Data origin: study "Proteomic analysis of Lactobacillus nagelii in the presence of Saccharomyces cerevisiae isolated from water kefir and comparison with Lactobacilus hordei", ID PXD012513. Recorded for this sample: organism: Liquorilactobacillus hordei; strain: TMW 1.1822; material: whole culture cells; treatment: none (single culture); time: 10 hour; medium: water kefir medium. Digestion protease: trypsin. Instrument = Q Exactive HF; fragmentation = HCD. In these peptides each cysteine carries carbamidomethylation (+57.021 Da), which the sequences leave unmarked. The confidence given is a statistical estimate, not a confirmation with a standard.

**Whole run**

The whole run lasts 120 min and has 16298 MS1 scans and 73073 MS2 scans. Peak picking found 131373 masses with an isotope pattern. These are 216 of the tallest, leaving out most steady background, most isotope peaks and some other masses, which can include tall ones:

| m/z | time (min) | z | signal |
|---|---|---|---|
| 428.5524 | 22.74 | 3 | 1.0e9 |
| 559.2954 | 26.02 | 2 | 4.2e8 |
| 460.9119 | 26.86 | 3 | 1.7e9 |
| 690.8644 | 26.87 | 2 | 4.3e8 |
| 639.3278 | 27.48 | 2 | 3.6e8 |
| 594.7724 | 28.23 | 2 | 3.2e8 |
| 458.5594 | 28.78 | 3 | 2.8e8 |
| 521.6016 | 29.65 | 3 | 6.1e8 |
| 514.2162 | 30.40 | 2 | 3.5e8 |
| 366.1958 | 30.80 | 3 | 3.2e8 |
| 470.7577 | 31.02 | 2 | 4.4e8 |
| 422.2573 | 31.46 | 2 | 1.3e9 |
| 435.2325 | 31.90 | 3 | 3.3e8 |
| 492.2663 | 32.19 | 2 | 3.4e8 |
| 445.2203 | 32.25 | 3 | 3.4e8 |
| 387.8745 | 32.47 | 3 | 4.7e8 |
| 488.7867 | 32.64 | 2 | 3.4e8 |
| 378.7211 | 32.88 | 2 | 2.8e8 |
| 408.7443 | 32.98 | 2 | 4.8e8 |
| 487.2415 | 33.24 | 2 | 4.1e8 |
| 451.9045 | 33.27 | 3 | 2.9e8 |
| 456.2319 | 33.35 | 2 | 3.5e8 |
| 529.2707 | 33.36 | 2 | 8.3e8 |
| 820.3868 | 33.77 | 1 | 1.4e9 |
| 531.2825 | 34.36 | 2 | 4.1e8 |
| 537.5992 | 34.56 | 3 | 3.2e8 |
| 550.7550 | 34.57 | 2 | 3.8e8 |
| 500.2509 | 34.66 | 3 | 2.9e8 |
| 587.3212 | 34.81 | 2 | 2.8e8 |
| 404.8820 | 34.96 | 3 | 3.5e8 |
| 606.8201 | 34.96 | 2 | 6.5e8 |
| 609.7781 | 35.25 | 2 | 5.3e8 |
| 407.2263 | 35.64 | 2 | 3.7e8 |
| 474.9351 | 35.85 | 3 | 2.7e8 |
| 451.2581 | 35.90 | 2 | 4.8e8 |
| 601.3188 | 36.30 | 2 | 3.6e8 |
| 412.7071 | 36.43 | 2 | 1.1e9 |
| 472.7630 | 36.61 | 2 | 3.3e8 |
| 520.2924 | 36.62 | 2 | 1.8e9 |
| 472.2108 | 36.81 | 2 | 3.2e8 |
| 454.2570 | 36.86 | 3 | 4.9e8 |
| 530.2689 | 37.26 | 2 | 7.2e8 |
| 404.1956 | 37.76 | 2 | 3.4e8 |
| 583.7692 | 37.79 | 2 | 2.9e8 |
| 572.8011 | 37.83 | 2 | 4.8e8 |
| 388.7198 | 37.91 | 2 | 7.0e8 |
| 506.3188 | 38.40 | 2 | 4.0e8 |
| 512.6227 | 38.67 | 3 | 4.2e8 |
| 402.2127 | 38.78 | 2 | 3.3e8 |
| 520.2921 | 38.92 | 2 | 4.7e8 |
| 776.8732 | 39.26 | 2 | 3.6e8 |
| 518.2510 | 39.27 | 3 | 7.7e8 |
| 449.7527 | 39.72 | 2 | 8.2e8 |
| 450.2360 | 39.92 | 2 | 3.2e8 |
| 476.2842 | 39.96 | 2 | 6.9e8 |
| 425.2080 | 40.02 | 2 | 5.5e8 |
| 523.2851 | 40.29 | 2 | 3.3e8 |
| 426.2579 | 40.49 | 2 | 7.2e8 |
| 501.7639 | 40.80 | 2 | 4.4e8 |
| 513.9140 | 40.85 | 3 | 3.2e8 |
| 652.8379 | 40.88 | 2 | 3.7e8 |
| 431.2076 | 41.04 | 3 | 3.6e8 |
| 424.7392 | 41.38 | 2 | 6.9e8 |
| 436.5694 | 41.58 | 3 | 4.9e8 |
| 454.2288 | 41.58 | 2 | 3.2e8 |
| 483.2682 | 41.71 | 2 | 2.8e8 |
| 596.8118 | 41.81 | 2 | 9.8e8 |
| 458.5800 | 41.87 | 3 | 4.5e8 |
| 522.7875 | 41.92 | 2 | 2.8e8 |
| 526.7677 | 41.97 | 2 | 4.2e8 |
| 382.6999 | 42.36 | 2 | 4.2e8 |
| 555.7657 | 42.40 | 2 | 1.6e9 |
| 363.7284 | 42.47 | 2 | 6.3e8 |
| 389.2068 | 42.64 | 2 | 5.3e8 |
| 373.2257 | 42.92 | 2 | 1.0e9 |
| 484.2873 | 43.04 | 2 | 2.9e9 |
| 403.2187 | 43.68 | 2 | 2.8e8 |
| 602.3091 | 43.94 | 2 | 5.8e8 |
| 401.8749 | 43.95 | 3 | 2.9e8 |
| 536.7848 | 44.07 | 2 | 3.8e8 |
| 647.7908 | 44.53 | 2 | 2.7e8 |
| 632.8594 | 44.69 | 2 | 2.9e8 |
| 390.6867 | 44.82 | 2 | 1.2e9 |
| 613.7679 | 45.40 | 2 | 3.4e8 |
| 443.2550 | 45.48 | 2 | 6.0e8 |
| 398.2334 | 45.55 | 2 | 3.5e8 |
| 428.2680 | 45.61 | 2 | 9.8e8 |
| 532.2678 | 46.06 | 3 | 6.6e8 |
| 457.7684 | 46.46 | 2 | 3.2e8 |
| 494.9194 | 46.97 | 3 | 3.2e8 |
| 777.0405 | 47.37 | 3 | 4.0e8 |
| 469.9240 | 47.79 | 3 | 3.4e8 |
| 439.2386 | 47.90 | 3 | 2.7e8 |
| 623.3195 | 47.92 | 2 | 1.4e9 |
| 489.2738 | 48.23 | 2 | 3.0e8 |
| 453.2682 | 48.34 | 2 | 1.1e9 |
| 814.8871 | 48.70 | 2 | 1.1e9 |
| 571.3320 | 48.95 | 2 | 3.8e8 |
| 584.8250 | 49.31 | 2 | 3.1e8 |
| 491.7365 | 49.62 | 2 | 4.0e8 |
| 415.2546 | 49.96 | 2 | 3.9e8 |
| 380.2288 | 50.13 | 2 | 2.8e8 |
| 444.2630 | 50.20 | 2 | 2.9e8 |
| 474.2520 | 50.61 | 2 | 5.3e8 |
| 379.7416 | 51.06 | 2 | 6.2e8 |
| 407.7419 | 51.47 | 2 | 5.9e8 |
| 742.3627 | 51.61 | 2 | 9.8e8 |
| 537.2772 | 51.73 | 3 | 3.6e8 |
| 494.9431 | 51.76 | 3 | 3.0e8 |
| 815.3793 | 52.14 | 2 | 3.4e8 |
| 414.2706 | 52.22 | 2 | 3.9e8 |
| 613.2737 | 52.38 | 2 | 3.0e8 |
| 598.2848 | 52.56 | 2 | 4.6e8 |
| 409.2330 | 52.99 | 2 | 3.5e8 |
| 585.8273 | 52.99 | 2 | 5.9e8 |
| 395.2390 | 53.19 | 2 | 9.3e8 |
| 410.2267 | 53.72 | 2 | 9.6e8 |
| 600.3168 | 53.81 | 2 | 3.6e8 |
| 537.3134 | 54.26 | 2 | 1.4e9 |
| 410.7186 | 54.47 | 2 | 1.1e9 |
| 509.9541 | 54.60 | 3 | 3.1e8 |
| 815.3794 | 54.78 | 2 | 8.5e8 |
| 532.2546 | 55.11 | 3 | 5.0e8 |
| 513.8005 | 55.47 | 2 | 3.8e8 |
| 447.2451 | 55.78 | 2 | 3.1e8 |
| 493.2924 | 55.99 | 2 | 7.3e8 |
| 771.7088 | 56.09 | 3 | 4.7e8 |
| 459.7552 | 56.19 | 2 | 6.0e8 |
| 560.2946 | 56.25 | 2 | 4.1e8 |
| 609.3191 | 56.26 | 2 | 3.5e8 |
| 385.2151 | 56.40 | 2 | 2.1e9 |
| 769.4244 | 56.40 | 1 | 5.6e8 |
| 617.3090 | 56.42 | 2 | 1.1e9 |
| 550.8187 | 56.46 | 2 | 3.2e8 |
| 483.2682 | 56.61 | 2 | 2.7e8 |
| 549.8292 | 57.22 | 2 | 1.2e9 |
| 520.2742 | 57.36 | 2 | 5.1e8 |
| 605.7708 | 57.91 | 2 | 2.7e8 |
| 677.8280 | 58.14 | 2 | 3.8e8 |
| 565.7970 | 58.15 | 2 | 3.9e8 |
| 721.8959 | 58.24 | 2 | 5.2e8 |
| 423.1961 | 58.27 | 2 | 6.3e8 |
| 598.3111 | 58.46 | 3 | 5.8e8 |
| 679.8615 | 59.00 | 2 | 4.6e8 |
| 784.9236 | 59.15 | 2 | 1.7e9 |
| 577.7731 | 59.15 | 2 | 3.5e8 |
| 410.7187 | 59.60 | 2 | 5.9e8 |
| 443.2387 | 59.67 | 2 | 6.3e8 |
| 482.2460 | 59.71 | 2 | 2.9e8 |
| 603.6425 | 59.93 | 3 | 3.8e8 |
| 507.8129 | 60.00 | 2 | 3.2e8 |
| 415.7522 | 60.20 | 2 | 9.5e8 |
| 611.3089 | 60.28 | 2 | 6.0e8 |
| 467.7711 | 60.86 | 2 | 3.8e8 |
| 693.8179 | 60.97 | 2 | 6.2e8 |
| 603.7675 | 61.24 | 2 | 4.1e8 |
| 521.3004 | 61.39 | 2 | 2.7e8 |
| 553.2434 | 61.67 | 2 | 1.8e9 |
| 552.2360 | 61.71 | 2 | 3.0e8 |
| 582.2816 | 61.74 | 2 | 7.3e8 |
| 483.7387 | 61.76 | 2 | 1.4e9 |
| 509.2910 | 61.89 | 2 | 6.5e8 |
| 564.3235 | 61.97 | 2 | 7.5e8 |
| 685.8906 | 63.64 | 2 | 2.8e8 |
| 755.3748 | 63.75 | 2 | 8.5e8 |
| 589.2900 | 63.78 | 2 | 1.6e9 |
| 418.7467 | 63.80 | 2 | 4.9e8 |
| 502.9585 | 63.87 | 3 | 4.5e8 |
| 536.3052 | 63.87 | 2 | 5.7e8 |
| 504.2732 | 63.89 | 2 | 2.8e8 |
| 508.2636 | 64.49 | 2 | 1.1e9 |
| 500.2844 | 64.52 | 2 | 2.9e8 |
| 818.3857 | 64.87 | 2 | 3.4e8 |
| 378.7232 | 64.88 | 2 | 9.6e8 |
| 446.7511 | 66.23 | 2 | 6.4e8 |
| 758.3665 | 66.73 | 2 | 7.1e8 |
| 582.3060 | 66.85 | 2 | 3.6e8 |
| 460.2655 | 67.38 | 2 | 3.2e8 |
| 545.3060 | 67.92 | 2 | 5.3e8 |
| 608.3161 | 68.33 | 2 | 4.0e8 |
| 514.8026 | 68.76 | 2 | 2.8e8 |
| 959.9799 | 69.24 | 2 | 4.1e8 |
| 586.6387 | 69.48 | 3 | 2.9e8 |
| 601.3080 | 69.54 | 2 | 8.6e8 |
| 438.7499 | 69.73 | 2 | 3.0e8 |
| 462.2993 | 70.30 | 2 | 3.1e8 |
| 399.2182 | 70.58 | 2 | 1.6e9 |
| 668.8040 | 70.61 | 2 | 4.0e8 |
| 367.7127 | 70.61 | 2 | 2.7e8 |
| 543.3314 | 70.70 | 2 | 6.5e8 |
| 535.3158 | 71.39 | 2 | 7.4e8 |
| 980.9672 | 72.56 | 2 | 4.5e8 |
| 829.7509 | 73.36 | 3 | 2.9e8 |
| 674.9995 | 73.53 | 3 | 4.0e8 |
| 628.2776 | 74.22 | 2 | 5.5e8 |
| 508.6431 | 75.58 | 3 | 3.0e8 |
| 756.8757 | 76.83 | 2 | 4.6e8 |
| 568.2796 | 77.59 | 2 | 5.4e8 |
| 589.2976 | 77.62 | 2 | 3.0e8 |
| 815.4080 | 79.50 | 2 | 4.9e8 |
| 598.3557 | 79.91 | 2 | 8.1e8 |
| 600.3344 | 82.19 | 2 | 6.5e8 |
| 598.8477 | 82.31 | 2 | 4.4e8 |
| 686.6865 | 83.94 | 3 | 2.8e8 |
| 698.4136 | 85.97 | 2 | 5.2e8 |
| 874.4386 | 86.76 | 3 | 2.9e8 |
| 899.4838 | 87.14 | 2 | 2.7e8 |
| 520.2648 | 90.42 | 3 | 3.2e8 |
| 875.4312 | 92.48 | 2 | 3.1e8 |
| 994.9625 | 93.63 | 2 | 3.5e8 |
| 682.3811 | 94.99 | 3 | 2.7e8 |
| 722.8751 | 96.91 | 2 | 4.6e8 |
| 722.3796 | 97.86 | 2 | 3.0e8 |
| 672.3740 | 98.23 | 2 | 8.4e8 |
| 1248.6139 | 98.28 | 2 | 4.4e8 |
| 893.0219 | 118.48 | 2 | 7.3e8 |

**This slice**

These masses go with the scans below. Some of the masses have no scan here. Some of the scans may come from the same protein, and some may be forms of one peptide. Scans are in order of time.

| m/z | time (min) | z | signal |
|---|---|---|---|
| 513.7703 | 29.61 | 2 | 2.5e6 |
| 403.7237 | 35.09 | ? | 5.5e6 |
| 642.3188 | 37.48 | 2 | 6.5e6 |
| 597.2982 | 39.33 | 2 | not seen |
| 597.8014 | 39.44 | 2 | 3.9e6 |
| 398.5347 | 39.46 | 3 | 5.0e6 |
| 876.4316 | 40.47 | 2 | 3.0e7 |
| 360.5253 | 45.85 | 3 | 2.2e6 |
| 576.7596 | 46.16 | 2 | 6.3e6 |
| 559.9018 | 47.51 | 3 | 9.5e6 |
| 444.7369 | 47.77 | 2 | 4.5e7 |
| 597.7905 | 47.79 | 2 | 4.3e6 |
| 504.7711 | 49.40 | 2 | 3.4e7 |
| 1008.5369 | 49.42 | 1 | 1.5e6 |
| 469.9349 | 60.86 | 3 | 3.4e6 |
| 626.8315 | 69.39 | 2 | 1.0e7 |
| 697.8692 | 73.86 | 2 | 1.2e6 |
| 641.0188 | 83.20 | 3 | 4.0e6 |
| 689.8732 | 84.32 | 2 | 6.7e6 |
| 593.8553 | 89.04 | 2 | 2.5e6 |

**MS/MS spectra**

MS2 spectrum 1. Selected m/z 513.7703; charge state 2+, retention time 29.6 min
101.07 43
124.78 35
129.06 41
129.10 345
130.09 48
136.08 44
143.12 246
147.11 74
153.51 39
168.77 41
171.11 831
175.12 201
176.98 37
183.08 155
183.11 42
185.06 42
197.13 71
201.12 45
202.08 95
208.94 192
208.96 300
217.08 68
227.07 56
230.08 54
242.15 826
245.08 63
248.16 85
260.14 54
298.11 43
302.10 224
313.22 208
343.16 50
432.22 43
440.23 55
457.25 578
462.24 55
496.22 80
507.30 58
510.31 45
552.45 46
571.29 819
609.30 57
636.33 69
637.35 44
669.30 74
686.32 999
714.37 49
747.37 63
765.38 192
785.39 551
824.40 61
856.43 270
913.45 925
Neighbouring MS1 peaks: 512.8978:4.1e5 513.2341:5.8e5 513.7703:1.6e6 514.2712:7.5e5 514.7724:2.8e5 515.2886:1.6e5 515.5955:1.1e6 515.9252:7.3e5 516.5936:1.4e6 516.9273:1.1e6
Likeliest peptide: IGAVDNPNAR
ID confidence: 0.99
Protein: Undecaprenyl-phosphate alpha-N-acetylglucosaminyl 1-phosphate transferase (BSQ49_03000, A0A3Q8CBK0, Liquorilactobacillus hordei)
Fragment assignments: y1 (175.12); y4 (457.25); y5 (571.29); y6 (686.32); y7 (785.39); y8 (856.43); y9 (913.45); b2 (171.11); b3 (242.15); y4-NH3 (440.23); y6-NH3 (669.30); a2 (143.12); int. GA-CO (101.07); int. GA (129.06); int. DN-CO (202.08); int. DN (230.08); int. GAVD (343.16)

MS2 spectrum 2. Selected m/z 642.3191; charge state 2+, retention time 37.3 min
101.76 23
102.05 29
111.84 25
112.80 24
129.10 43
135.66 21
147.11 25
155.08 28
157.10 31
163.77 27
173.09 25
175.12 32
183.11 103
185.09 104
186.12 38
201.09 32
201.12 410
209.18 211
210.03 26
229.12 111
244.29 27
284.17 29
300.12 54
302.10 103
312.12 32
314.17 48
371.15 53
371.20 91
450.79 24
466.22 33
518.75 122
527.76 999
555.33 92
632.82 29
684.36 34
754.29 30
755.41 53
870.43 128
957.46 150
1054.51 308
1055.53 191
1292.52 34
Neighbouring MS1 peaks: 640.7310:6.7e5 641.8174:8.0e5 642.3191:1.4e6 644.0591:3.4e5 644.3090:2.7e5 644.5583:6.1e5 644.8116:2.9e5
Likeliest peptide: unidentified
Seems to contain ions of: EVPSDAEALSHK (2+, m/z 641.82): y1 (147.11); b2 (229.12); y2 (284.17); y3 (371.20); y5 (555.33); y7 (755.41); y8 (870.43); y9 (957.46); y10 (1054.51)

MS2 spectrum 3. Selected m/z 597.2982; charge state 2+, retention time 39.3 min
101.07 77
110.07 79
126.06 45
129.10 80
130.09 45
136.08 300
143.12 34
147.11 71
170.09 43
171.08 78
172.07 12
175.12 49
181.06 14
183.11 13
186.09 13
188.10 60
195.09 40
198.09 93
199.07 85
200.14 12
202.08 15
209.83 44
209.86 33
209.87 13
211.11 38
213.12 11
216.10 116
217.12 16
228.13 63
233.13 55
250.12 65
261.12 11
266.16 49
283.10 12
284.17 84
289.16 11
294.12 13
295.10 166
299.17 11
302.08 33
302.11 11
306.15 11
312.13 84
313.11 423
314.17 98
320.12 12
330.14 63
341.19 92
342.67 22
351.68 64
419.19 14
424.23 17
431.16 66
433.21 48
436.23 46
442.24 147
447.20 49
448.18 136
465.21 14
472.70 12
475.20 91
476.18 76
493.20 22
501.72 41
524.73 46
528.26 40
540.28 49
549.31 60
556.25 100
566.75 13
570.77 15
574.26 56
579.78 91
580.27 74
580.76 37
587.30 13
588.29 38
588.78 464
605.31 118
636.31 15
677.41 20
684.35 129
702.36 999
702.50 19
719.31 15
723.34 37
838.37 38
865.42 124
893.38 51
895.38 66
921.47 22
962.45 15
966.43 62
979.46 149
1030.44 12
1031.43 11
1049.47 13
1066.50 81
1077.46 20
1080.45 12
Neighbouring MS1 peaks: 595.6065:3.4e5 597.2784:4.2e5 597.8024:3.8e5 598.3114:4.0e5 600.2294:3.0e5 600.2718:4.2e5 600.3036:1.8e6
Likeliest peptide: NGTDEKLFNR
ID confidence: 0.90
Protein: Glutamate ABC transporter substrate-binding protein (BSQ49_12320, A0A3Q8CYI4, Liquorilactobacillus hordei)
Fragment assignments: y1 (175.12); y2 (289.16); y3 (436.23); y4 (549.31); y5 (677.41); y7 (921.47); y9++ (540.28); b2 (172.07); b9-NH3++ (501.72); precursor-H2O++ (588.29); precursor-NH3++ (588.78)

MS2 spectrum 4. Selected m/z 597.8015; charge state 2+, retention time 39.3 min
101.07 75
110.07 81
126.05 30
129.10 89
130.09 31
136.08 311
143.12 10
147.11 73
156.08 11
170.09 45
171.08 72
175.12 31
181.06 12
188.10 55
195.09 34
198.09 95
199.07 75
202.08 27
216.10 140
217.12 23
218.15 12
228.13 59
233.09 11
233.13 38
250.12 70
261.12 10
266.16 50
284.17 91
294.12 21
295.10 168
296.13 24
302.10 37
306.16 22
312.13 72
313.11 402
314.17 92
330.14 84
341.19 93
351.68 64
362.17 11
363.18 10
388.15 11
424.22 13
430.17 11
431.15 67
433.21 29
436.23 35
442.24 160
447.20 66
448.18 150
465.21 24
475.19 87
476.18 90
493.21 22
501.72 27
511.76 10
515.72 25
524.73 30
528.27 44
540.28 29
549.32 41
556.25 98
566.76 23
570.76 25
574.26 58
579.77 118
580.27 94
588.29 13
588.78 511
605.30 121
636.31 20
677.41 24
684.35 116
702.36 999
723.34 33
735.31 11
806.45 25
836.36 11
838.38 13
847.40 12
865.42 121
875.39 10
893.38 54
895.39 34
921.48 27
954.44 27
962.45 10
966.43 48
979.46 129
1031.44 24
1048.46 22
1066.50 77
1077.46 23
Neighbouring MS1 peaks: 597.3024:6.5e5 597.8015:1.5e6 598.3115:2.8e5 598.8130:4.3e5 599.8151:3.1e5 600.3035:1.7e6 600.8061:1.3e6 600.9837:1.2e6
Likeliest peptide: NGTDEKLFNR as its M+1 isotope
ID confidence: 0.90
Protein: Glutamate ABC transporter substrate-binding protein (BSQ49_12320, A0A3Q8CYI4, Liquorilactobacillus hordei)
Fragment assignments: y1 (175.12); y3 (436.23); y4 (549.32); y5 (677.41); y6 (806.45); y7 (921.48); y8++ (511.76); y9++ (540.28); b4 (388.15); b9-NH3++ (501.72); precursor-H2O++ (588.29)

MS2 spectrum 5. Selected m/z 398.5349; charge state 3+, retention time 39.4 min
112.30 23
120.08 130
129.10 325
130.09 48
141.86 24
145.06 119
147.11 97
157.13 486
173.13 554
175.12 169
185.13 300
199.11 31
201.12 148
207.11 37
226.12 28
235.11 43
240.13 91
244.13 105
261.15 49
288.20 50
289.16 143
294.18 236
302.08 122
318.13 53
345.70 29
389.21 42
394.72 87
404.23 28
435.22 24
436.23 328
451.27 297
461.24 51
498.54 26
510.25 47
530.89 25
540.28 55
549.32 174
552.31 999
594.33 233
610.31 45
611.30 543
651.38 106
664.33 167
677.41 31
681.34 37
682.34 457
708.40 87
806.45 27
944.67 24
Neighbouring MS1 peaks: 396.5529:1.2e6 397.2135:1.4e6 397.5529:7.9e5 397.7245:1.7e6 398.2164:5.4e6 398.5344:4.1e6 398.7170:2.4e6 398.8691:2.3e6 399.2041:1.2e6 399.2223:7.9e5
Same neutral mass as scan 3, at another charge and at about the same time. The peaks in common include that scan's y1, y2, y3, y4, y5 and y9++.
Likeliest peptide: NGTDEKLFNR
ID confidence: 0.99
Protein: Glutamate ABC transporter substrate-binding protein (BSQ49_12320, A0A3Q8CYI4, Liquorilactobacillus hordei)
Fragment assignments: y1 (175.12); y2 (289.16); y3 (436.23); y4 (549.32); y5 (677.41); y6 (806.45); y7++ (461.24); y9++ (540.28); y6-H2O++ (394.72); Imm-F (120.08)

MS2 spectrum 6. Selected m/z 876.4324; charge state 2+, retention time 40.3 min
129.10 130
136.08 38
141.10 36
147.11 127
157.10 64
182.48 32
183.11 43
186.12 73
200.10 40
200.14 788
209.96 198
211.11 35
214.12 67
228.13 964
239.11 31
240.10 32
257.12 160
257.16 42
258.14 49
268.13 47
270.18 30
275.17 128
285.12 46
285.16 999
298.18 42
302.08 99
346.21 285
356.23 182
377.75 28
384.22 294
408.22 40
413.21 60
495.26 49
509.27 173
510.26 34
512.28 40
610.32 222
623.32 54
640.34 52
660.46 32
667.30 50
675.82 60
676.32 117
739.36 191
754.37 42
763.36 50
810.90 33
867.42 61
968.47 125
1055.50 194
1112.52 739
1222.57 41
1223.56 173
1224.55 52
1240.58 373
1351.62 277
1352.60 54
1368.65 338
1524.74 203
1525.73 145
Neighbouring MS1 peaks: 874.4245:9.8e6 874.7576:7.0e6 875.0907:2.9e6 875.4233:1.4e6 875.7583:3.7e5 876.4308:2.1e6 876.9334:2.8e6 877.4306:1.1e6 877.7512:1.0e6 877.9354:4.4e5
Likeliest peptide: NIGVQQGSTQETYAQK
ID confidence: 0.99
Protein: Glutamate ABC transporter substrate-binding protein (BSQ49_12320, A0A3Q8CYI4, Liquorilactobacillus hordei)
Fragment assignments: y1 (147.11); y2 (275.17); y3 (346.21); y4 (509.27); y5 (610.32); y6 (739.36); y7 (867.42); y8 (968.47); y9 (1055.50); y10 (1112.52); y11 (1240.58); y12 (1368.65); y14 (1524.74); b2 (228.13); b3 (285.16); b4 (384.22); b5 (512.28); b6 (640.34); y1-H2O (129.10); y2-NH3 (258.14); y11-H2O (1222.57); y11-NH3 (1223.56); y12-NH3 (1351.62); y12-H2O++ (675.82); y12-NH3++ (676.32); y15-NH3++ (810.90); b2-NH3 (211.11); b3-NH3 (268.13); b5-NH3 (495.26); b6-NH3 (623.32); a2 (200.14); a3 (257.16); a4 (356.23); int. GV (157.10); int. AQ (200.10); int. QQ (257.12); int. IGV (270.18); int. GVQQ (413.21); Imm-Y (136.08)

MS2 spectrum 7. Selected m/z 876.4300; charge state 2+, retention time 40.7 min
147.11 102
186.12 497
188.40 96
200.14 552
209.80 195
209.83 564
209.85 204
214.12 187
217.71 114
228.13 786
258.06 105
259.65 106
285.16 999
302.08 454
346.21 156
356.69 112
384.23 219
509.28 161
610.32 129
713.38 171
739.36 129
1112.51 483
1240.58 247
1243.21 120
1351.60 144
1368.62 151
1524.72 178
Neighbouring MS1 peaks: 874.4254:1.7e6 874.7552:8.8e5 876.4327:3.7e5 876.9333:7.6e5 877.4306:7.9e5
Same precursor as scan 6 and at about the same time. The peaks in common include scan 6's y3, y4, y5, y6, y10, y11, y12 and y14.
Likeliest peptide: NIGVQQGSTQETYAQK
ID confidence: 0.99
Protein: Glutamate ABC transporter substrate-binding protein (BSQ49_12320, A0A3Q8CYI4, Liquorilactobacillus hordei)
Fragment assignments: y1 (147.11); y3 (346.21); y4 (509.28); y5 (610.32); y6 (739.36); y10 (1112.51); y11 (1240.58); y12 (1368.62); y14 (1524.72); b2 (228.13); b3 (285.16); b4 (384.23); y12-NH3 (1351.60); a2 (200.14)

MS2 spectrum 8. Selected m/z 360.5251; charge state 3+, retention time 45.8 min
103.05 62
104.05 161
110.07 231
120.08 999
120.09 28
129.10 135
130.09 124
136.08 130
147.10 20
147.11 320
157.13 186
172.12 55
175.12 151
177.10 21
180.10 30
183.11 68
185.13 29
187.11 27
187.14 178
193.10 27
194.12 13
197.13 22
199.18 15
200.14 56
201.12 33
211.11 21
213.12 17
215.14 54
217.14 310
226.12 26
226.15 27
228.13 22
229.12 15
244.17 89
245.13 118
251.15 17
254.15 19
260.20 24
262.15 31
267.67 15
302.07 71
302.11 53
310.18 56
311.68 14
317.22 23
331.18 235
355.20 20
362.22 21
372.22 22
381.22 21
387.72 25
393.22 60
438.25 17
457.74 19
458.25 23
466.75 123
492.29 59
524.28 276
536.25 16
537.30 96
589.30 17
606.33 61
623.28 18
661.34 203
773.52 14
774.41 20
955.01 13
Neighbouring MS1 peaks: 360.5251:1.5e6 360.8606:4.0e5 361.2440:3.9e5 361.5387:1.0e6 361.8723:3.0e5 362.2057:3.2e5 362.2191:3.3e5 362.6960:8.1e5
Likeliest peptide: FGTIHYVSR
ID confidence: 0.99
Protein: UPF0298 protein BSQ49_07325 (BSQ49_07325, A0A3Q8C9P4, Liquorilactobacillus hordei)
Fragment assignments: y1 (175.12); y2 (262.15); y4 (524.28); y5 (661.34); y5++ (331.18); y6++ (387.72); y7++ (438.25); y8++ (466.75); y8-H2O++ (457.74); a2 (177.10); int. VS (187.11); int. TI-CO (187.14); int. TI-H2O (197.13); int. TI (215.14); int. IH (251.15); Imm-H (110.07); Imm-F (120.08); Imm-Y (136.08)

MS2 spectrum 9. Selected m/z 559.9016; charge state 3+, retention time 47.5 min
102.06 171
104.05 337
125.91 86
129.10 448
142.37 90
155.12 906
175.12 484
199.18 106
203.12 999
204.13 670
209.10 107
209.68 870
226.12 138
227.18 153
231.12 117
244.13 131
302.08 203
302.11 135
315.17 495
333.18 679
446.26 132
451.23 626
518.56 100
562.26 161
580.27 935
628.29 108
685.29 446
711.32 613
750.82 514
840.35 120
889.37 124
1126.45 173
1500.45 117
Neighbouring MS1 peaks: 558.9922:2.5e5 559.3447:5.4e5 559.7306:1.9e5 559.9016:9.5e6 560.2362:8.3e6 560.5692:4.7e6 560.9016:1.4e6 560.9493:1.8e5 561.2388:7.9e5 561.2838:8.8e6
Likeliest peptide: no confident match

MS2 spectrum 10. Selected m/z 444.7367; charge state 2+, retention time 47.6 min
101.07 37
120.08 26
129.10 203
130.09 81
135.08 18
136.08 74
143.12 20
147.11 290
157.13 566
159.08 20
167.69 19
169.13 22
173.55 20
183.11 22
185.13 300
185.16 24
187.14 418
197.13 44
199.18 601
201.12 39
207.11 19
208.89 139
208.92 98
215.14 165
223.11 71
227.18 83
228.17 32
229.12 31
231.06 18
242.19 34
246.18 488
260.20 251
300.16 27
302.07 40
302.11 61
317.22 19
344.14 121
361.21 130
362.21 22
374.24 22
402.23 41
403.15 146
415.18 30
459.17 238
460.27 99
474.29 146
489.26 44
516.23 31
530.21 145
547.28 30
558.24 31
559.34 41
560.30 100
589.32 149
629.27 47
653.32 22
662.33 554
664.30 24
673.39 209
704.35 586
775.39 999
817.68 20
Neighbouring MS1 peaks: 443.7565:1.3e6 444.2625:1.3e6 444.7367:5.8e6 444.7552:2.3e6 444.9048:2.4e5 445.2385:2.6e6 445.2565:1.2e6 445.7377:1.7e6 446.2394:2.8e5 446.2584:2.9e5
Likeliest peptide: IADDLDVK
ID confidence: 0.99
Protein: Glutamate ABC transporter substrate-binding protein (BSQ49_12320, A0A3Q8CYI4, Liquorilactobacillus hordei)
Fragment assignments: y1 (147.11); y2 (246.18); y3 (361.21); y4 (474.29); y5 (589.32); y6 (704.35); y7 (775.39); b2 (185.13); b3 (300.16); b4 (415.18); y1-H2O (129.10); y1-NH3 (130.09); y2-H2O (228.17); a2 (157.13); int. DL-CO (201.12); int. DL (229.12); int. DD (231.06); int. DDL (344.14); int. DDLD (459.17)

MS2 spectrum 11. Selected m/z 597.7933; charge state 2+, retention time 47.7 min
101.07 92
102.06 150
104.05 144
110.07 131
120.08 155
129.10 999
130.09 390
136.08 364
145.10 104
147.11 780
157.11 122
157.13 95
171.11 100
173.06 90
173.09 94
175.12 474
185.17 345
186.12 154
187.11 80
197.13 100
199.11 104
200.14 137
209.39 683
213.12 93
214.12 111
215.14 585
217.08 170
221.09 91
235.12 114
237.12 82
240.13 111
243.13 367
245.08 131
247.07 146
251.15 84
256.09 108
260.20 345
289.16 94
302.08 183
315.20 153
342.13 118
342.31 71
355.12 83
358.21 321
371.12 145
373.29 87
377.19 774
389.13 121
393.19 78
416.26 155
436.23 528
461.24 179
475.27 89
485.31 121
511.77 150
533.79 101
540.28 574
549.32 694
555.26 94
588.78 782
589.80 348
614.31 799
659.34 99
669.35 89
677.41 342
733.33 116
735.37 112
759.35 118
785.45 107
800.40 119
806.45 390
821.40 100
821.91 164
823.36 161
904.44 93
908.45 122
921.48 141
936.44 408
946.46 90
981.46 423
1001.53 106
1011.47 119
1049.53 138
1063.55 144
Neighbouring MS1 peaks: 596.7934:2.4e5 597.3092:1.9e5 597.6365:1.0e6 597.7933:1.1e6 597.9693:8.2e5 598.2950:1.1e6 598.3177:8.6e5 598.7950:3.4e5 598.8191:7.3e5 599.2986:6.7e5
Against scan 5, the neutral mass is about 0.99 Da heavier. Recurring here: that scan's y1, y2, y3, y4, y5, y6, y7++ and y9++.
Likeliest peptide: N[Deamidated]GTDEKLFNR
ID confidence: 0.99
Protein: Glutamate ABC transporter substrate-binding protein (BSQ49_12320, A0A3Q8CYI4, Liquorilactobacillus hordei)
Fragment assignments: y1 (175.12); y2 (289.16); y3 (436.23); y4 (549.32); y5 (677.41); y6 (806.45); y7 (921.48); y7++ (461.24); y8++ (511.77); y9++ (540.28); b2 (173.06); b4 (389.13); b7 (759.35); y1-H2O (157.11); y7-NH3 (904.44); b3-H2O (256.09); b4-H2O (371.12); precursor-H2O++ (588.78); Imm-E (102.06); Imm-F (120.08)

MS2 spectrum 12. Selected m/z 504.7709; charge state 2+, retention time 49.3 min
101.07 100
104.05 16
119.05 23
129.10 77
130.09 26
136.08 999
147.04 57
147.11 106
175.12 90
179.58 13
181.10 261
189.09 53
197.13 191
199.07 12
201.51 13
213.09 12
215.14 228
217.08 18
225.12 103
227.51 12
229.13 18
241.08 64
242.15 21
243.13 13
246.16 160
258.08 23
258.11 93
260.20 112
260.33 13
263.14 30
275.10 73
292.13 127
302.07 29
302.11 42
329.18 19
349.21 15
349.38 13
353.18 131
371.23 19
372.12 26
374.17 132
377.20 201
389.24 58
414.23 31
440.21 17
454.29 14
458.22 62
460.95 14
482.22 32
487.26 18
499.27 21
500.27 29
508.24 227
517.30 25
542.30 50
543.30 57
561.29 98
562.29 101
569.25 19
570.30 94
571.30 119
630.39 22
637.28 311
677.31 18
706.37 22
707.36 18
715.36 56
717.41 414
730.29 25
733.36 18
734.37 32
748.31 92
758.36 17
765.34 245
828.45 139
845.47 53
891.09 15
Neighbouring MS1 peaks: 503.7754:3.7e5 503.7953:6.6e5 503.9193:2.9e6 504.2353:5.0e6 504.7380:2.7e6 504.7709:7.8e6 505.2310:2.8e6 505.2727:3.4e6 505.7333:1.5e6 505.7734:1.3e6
Likeliest peptide: YQSLQELK
ID confidence: 0.99
Protein: Glutamate ABC transporter substrate-binding protein (BSQ49_12320, A0A3Q8CYI4, Liquorilactobacillus hordei)
Fragment assignments: y1 (147.11); y2 (260.20); y3 (389.24); y4 (517.30); y5 (630.39); y6 (717.41); y7 (845.47); b2 (292.13); y1-H2O (129.10); y1-NH3 (130.09); y3-H2O (371.23); y4-NH3 (500.27); y7-NH3 (828.45); y7-H2O++ (414.23); b2-NH3 (275.10); int. QSL (329.18); int. SLQE (458.22); Imm-Q (101.07); Imm-Y (136.08)

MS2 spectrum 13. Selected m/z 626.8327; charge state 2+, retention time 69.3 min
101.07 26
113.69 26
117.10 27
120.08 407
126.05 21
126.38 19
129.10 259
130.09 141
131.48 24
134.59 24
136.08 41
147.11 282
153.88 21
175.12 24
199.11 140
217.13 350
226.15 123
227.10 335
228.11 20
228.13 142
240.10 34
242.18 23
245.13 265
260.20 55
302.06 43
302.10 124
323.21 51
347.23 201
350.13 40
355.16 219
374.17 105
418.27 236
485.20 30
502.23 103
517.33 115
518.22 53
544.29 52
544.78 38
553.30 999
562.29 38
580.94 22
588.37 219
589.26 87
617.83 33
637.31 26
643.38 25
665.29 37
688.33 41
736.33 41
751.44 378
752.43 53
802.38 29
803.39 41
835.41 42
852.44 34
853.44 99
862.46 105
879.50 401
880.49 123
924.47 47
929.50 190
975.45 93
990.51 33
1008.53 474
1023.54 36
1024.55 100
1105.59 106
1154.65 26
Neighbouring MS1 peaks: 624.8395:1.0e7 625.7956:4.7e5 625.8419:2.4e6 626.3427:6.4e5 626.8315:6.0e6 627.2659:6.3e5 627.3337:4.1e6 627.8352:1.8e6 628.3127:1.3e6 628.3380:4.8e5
Likeliest peptide: FPEQYAVASIK
ID confidence: 0.99
Protein: Glutamate ABC transporter substrate-binding protein (BSQ49_12320, A0A3Q8CYI4, Liquorilactobacillus hordei)
Fragment assignments: y1 (147.11); y2 (260.20); y3 (347.23); y4 (418.27); y5 (517.33); y6 (588.37); y7 (751.44); y8 (879.50); y9 (1008.53); y10 (1105.59); y10++ (553.30); b2 (245.13); b3 (374.17); b4 (502.23); b5 (665.29); b6 (736.33); y1-H2O (129.10); y1-NH3 (130.09); y2-H2O (242.18); y8-NH3 (862.46); y9-H2O (990.51); y10-H2O++ (544.29); y10-NH3++ (544.78); b4-NH3 (485.20); b9-H2O (975.45); a2 (217.13); precursor-H2O++ (617.83); int. PE-CO (199.11); int. PE (227.10); int. PEQ (355.16); int. PEQY (518.22); int. PEQYA (589.26); int. PEQYAV (688.33); Imm-Q (101.07); Imm-F (120.08); Imm-Y (136.08)

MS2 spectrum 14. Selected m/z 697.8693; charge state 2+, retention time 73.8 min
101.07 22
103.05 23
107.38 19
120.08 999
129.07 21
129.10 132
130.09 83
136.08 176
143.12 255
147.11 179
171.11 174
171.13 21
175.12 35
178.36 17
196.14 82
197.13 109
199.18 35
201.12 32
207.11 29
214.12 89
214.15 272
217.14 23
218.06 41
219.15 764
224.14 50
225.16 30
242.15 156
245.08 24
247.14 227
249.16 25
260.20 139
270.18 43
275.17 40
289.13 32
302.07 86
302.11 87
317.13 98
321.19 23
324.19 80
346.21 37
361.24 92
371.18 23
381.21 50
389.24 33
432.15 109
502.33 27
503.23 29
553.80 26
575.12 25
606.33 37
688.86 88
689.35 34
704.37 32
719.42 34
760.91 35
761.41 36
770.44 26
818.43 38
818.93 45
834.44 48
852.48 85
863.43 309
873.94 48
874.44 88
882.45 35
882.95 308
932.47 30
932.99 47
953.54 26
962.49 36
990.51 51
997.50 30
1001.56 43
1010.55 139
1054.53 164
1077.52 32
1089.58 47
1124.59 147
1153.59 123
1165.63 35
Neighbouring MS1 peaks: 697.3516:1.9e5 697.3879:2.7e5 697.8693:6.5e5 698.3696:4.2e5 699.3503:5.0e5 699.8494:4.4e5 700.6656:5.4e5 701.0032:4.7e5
Likeliest peptide: QIVGYDIM[Oxidation]LAQK
ID confidence: 0.99
Protein: Glutamate ABC transporter substrate-binding protein (BSQ49_12320, A0A3Q8CYI4, Liquorilactobacillus hordei)
Fragment assignments: y1 (147.11); y2 (275.17); y3 (346.21); y5 (606.33); y6 (719.42); y7 (834.44); y8 (997.50); y9 (1054.53); y10 (1153.59); b2 (242.15); y1-H2O (129.10); y1-NH3 (130.09); b2-H2O (224.14); b3-NH3 (324.19); b4-NH3 (381.21); a1 (101.07); a2 (214.15); precursor-H2O++ (688.86); precursor-NH3++ (689.35); int. IVG (270.18); Imm-Y (136.08)

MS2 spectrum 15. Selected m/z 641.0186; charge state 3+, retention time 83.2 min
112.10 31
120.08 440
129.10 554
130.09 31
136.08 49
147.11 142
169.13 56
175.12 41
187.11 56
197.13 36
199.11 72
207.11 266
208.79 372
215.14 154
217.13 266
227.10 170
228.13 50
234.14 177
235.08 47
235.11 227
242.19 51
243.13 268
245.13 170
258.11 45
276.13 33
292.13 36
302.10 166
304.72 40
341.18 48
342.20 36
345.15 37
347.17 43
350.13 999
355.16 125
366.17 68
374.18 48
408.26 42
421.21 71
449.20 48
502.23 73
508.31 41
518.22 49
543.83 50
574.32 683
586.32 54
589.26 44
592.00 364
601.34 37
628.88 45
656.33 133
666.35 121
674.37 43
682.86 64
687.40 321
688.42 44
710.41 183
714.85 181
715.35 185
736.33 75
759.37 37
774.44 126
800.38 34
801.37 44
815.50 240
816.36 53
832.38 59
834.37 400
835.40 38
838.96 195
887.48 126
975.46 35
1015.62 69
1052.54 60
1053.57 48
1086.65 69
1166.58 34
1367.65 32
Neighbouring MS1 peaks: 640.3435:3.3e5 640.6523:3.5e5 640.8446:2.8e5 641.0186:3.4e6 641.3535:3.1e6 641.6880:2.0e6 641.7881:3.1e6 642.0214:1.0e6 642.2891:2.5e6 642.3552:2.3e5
Against scan 13, this peptide measures about 668.38 Da heavier. Recurring here: that scan's b2, b4, b6 and y1. Moved by the same mass, divided by the ion's charge: that scan's y3 to 1015.62 (y10 here), y4 to 1086.65 (y11 here), y10++ to 887.48 (y17++ here).
Likeliest peptide: FPEQYAVASIKLPTAASK
ID confidence: 0.99
Protein: Glutamate ABC transporter substrate-binding protein (BSQ49_12320, A0A3Q8CYI4, Liquorilactobacillus hordei)
Fragment assignments: y1 (147.11); y2 (234.14); y6 (574.32); y7 (687.40); y8 (815.50); y8++ (408.26); y10 (1015.62); y10++ (508.31); y11 (1086.65); y11++ (543.83); y13++ (628.88); y14++ (710.41); y15++ (774.44); y16++ (838.96); y17++ (887.48); y17+++ (592.00); b2 (245.13); b4 (502.23); b6 (736.33); b7 (835.40); b12++ (674.37); y1-H2O (129.10); y1-NH3 (130.09); b9-H2O (975.46); a2 (217.13); int. PTAA (341.18); int. PEQ (355.16); Imm-F (120.08); Imm-Y (136.08)

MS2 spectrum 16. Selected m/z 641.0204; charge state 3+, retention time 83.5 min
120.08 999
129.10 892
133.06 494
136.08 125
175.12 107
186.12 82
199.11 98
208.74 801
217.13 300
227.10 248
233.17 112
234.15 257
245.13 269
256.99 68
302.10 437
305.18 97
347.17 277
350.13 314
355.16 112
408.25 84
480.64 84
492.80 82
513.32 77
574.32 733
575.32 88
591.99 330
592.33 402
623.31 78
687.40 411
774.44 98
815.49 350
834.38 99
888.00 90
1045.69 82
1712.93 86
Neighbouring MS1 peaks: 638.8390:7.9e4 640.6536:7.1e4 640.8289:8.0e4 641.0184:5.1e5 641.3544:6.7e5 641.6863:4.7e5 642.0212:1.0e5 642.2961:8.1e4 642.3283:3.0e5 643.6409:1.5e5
The same precursor as scan 15 and at about the same time. Recurring here: scan 15's b2, y2, y6, y7, y8, y8++, y15++ and y17+++.
Likeliest peptide: FPEQYAVASIKLPTAASK
ID confidence: 0.90
Protein: Glutamate ABC transporter substrate-binding protein (BSQ49_12320, A0A3Q8CYI4, Liquorilactobacillus hordei)
Fragment assignments: y2 (234.15); y3 (305.18); y6 (574.32); y7 (687.40); y8 (815.49); y8++ (408.25); y15++ (774.44); y17+++ (591.99); b2 (245.13); y1-H2O (129.10); a2 (217.13); int. PT (199.11); int. PE (227.10); int. PEQ (355.16); Imm-F (120.08); Imm-Y (136.08); y17+++ isotope (592.33)

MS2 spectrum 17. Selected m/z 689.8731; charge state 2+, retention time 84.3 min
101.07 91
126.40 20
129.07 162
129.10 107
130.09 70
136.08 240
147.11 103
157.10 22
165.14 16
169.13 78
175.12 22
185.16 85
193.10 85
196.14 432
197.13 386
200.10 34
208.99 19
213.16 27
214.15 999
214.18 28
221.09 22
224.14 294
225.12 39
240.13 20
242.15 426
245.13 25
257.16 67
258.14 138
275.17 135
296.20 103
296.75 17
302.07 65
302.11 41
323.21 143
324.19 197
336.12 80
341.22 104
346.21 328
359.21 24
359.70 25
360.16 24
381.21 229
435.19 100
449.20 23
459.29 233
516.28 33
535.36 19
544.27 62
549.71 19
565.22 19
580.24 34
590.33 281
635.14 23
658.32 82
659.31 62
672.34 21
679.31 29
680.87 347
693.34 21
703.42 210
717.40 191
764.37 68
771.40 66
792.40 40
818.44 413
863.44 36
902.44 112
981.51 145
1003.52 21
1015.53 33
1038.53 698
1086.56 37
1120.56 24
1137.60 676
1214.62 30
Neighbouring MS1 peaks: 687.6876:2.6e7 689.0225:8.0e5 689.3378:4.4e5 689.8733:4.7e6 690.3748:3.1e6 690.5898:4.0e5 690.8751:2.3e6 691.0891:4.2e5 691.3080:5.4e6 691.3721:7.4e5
Against scan 14, this peptide measures about 15.99 Da lighter. Shared peaks include scan 14's b2, y1, y2 and y3. Shifted by that mass: that scan's y5 to 590.33, y6 to 703.42, y7 to 818.44, y8 to 981.51, y9 to 1038.53.
Likeliest peptide: QIVGYDIMLAQK
ID confidence: 0.99
Protein: Glutamate ABC transporter substrate-binding protein (BSQ49_12320, A0A3Q8CYI4, Liquorilactobacillus hordei)
Fragment assignments: y1 (147.11); y2 (275.17); y3 (346.21); y4 (459.29); y5 (590.33); y6 (703.42); y7 (818.44); y8 (981.51); y9 (1038.53); y10 (1137.60); b2 (242.15); b3 (341.22); y1-H2O (129.10); y1-NH3 (130.09); y2-H2O (257.16); y2-NH3 (258.14); y10-NH3 (1120.56); b2-H2O (224.14); b2-NH3 (225.12); b3-H2O (323.21); b3-NH3 (324.19); b4-NH3 (381.21); b5-NH3 (544.27); b6-H2O (658.32); b6-NH3 (659.31); b7-H2O (771.40); b8-H2O (902.44); b9-H2O (1015.53); b10-H2O (1086.56); b11-H2O (1214.62); a1 (101.07); a2 (214.15); precursor-H2O++ (680.87); int. VG (157.10); int. IV-CO (185.16); int. GY-CO (193.10); int. AQ (200.10); int. IV (213.16); int. GY (221.09); int. IM (245.13); int. GYD (336.12); int. VGYD (435.19); int. GYDI (449.20); Imm-Y (136.08)

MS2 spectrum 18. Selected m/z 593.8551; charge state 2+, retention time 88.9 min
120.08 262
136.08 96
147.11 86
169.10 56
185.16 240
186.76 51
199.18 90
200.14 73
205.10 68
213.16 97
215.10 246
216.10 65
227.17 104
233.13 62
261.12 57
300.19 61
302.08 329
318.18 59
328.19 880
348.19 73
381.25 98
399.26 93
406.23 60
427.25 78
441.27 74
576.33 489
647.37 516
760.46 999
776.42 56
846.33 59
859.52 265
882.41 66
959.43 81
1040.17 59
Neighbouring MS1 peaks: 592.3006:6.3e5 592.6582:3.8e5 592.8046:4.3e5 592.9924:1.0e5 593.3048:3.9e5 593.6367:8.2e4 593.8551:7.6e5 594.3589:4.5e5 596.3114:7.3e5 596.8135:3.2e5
Likeliest peptide: VDLVLAGLSATK
ID confidence: 0.99
Protein: Glutamate ABC transporter substrate-binding protein (BSQ49_12320, A0A3Q8CYI4, Liquorilactobacillus hordei)
Fragment assignments: y1 (147.11); y4 (406.23); y6 (576.33); y7 (647.37); y8 (760.46); y9 (859.52); b2 (215.10); b3 (328.19); b4 (427.25); a3 (300.19); a4 (399.26); int. LV-CO (185.16); int. LV (213.16); int. DLVL (441.27)

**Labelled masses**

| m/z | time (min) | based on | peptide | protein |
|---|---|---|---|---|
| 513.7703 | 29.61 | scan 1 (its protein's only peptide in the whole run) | IGAVDNPNAR | Undecaprenyl-phosphate alpha-N-acetylglucosaminyl 1-phosphate transferase (A0A3Q8CBK0) (rests on one peptide) |
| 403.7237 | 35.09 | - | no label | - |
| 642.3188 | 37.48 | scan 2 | no label | - |
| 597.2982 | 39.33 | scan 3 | NGTDEKLFNR | Glutamate ABC transporter substrate-binding protein (A0A3Q8CYI4) |
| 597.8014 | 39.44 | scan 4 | NGTDEKLFNR as its M+1 isotope | Glutamate ABC transporter substrate-binding protein (A0A3Q8CYI4) |
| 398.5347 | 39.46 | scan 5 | NGTDEKLFNR | Glutamate ABC transporter substrate-binding protein (A0A3Q8CYI4) |
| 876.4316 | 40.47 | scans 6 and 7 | NIGVQQGSTQETYAQK | Glutamate ABC transporter substrate-binding protein (A0A3Q8CYI4) |
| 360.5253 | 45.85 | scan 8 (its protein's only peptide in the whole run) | FGTIHYVSR | UPF0298 protein BSQ49_07325 (A0A3Q8C9P4) (rests on one peptide) |
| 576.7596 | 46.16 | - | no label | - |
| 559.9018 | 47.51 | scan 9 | no label | - |
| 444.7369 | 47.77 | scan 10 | IADDLDVK | Glutamate ABC transporter substrate-binding protein (A0A3Q8CYI4) |
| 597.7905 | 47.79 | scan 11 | N[Deamidated]GTDEKLFNR | Glutamate ABC transporter substrate-binding protein (A0A3Q8CYI4) |
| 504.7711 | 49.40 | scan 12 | YQSLQELK | Glutamate ABC transporter substrate-binding protein (A0A3Q8CYI4) |
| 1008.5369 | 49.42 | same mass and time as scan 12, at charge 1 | YQSLQELK | Glutamate ABC transporter substrate-binding protein (A0A3Q8CYI4) |
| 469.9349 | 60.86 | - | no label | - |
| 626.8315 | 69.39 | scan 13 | FPEQYAVASIK | Glutamate ABC transporter substrate-binding protein (A0A3Q8CYI4) |
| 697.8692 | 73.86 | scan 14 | QIVGYDIM[Oxidation]LAQK | Glutamate ABC transporter substrate-binding protein (A0A3Q8CYI4) |
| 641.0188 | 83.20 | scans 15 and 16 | FPEQYAVASIKLPTAASK | Glutamate ABC transporter substrate-binding protein (A0A3Q8CYI4) |
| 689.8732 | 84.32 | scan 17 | QIVGYDIMLAQK | Glutamate ABC transporter substrate-binding protein (A0A3Q8CYI4) |
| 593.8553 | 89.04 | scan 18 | VDLVLAGLSATK | Glutamate ABC transporter substrate-binding protein (A0A3Q8CYI4) |

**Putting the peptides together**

- Scans 3, 4, 5, 6, 7, 10, 11, 12, 13, 14, 15, 16, 17 and 18: 8 peptides of Glutamate ABC transporter substrate-binding protein (BSQ49_12320, A0A3Q8CYI4, Liquorilactobacillus hordei). These scans cover residues 66-85, 105-116, 145-152, 155-170, 212-229 and 257-266 of its 277 residues.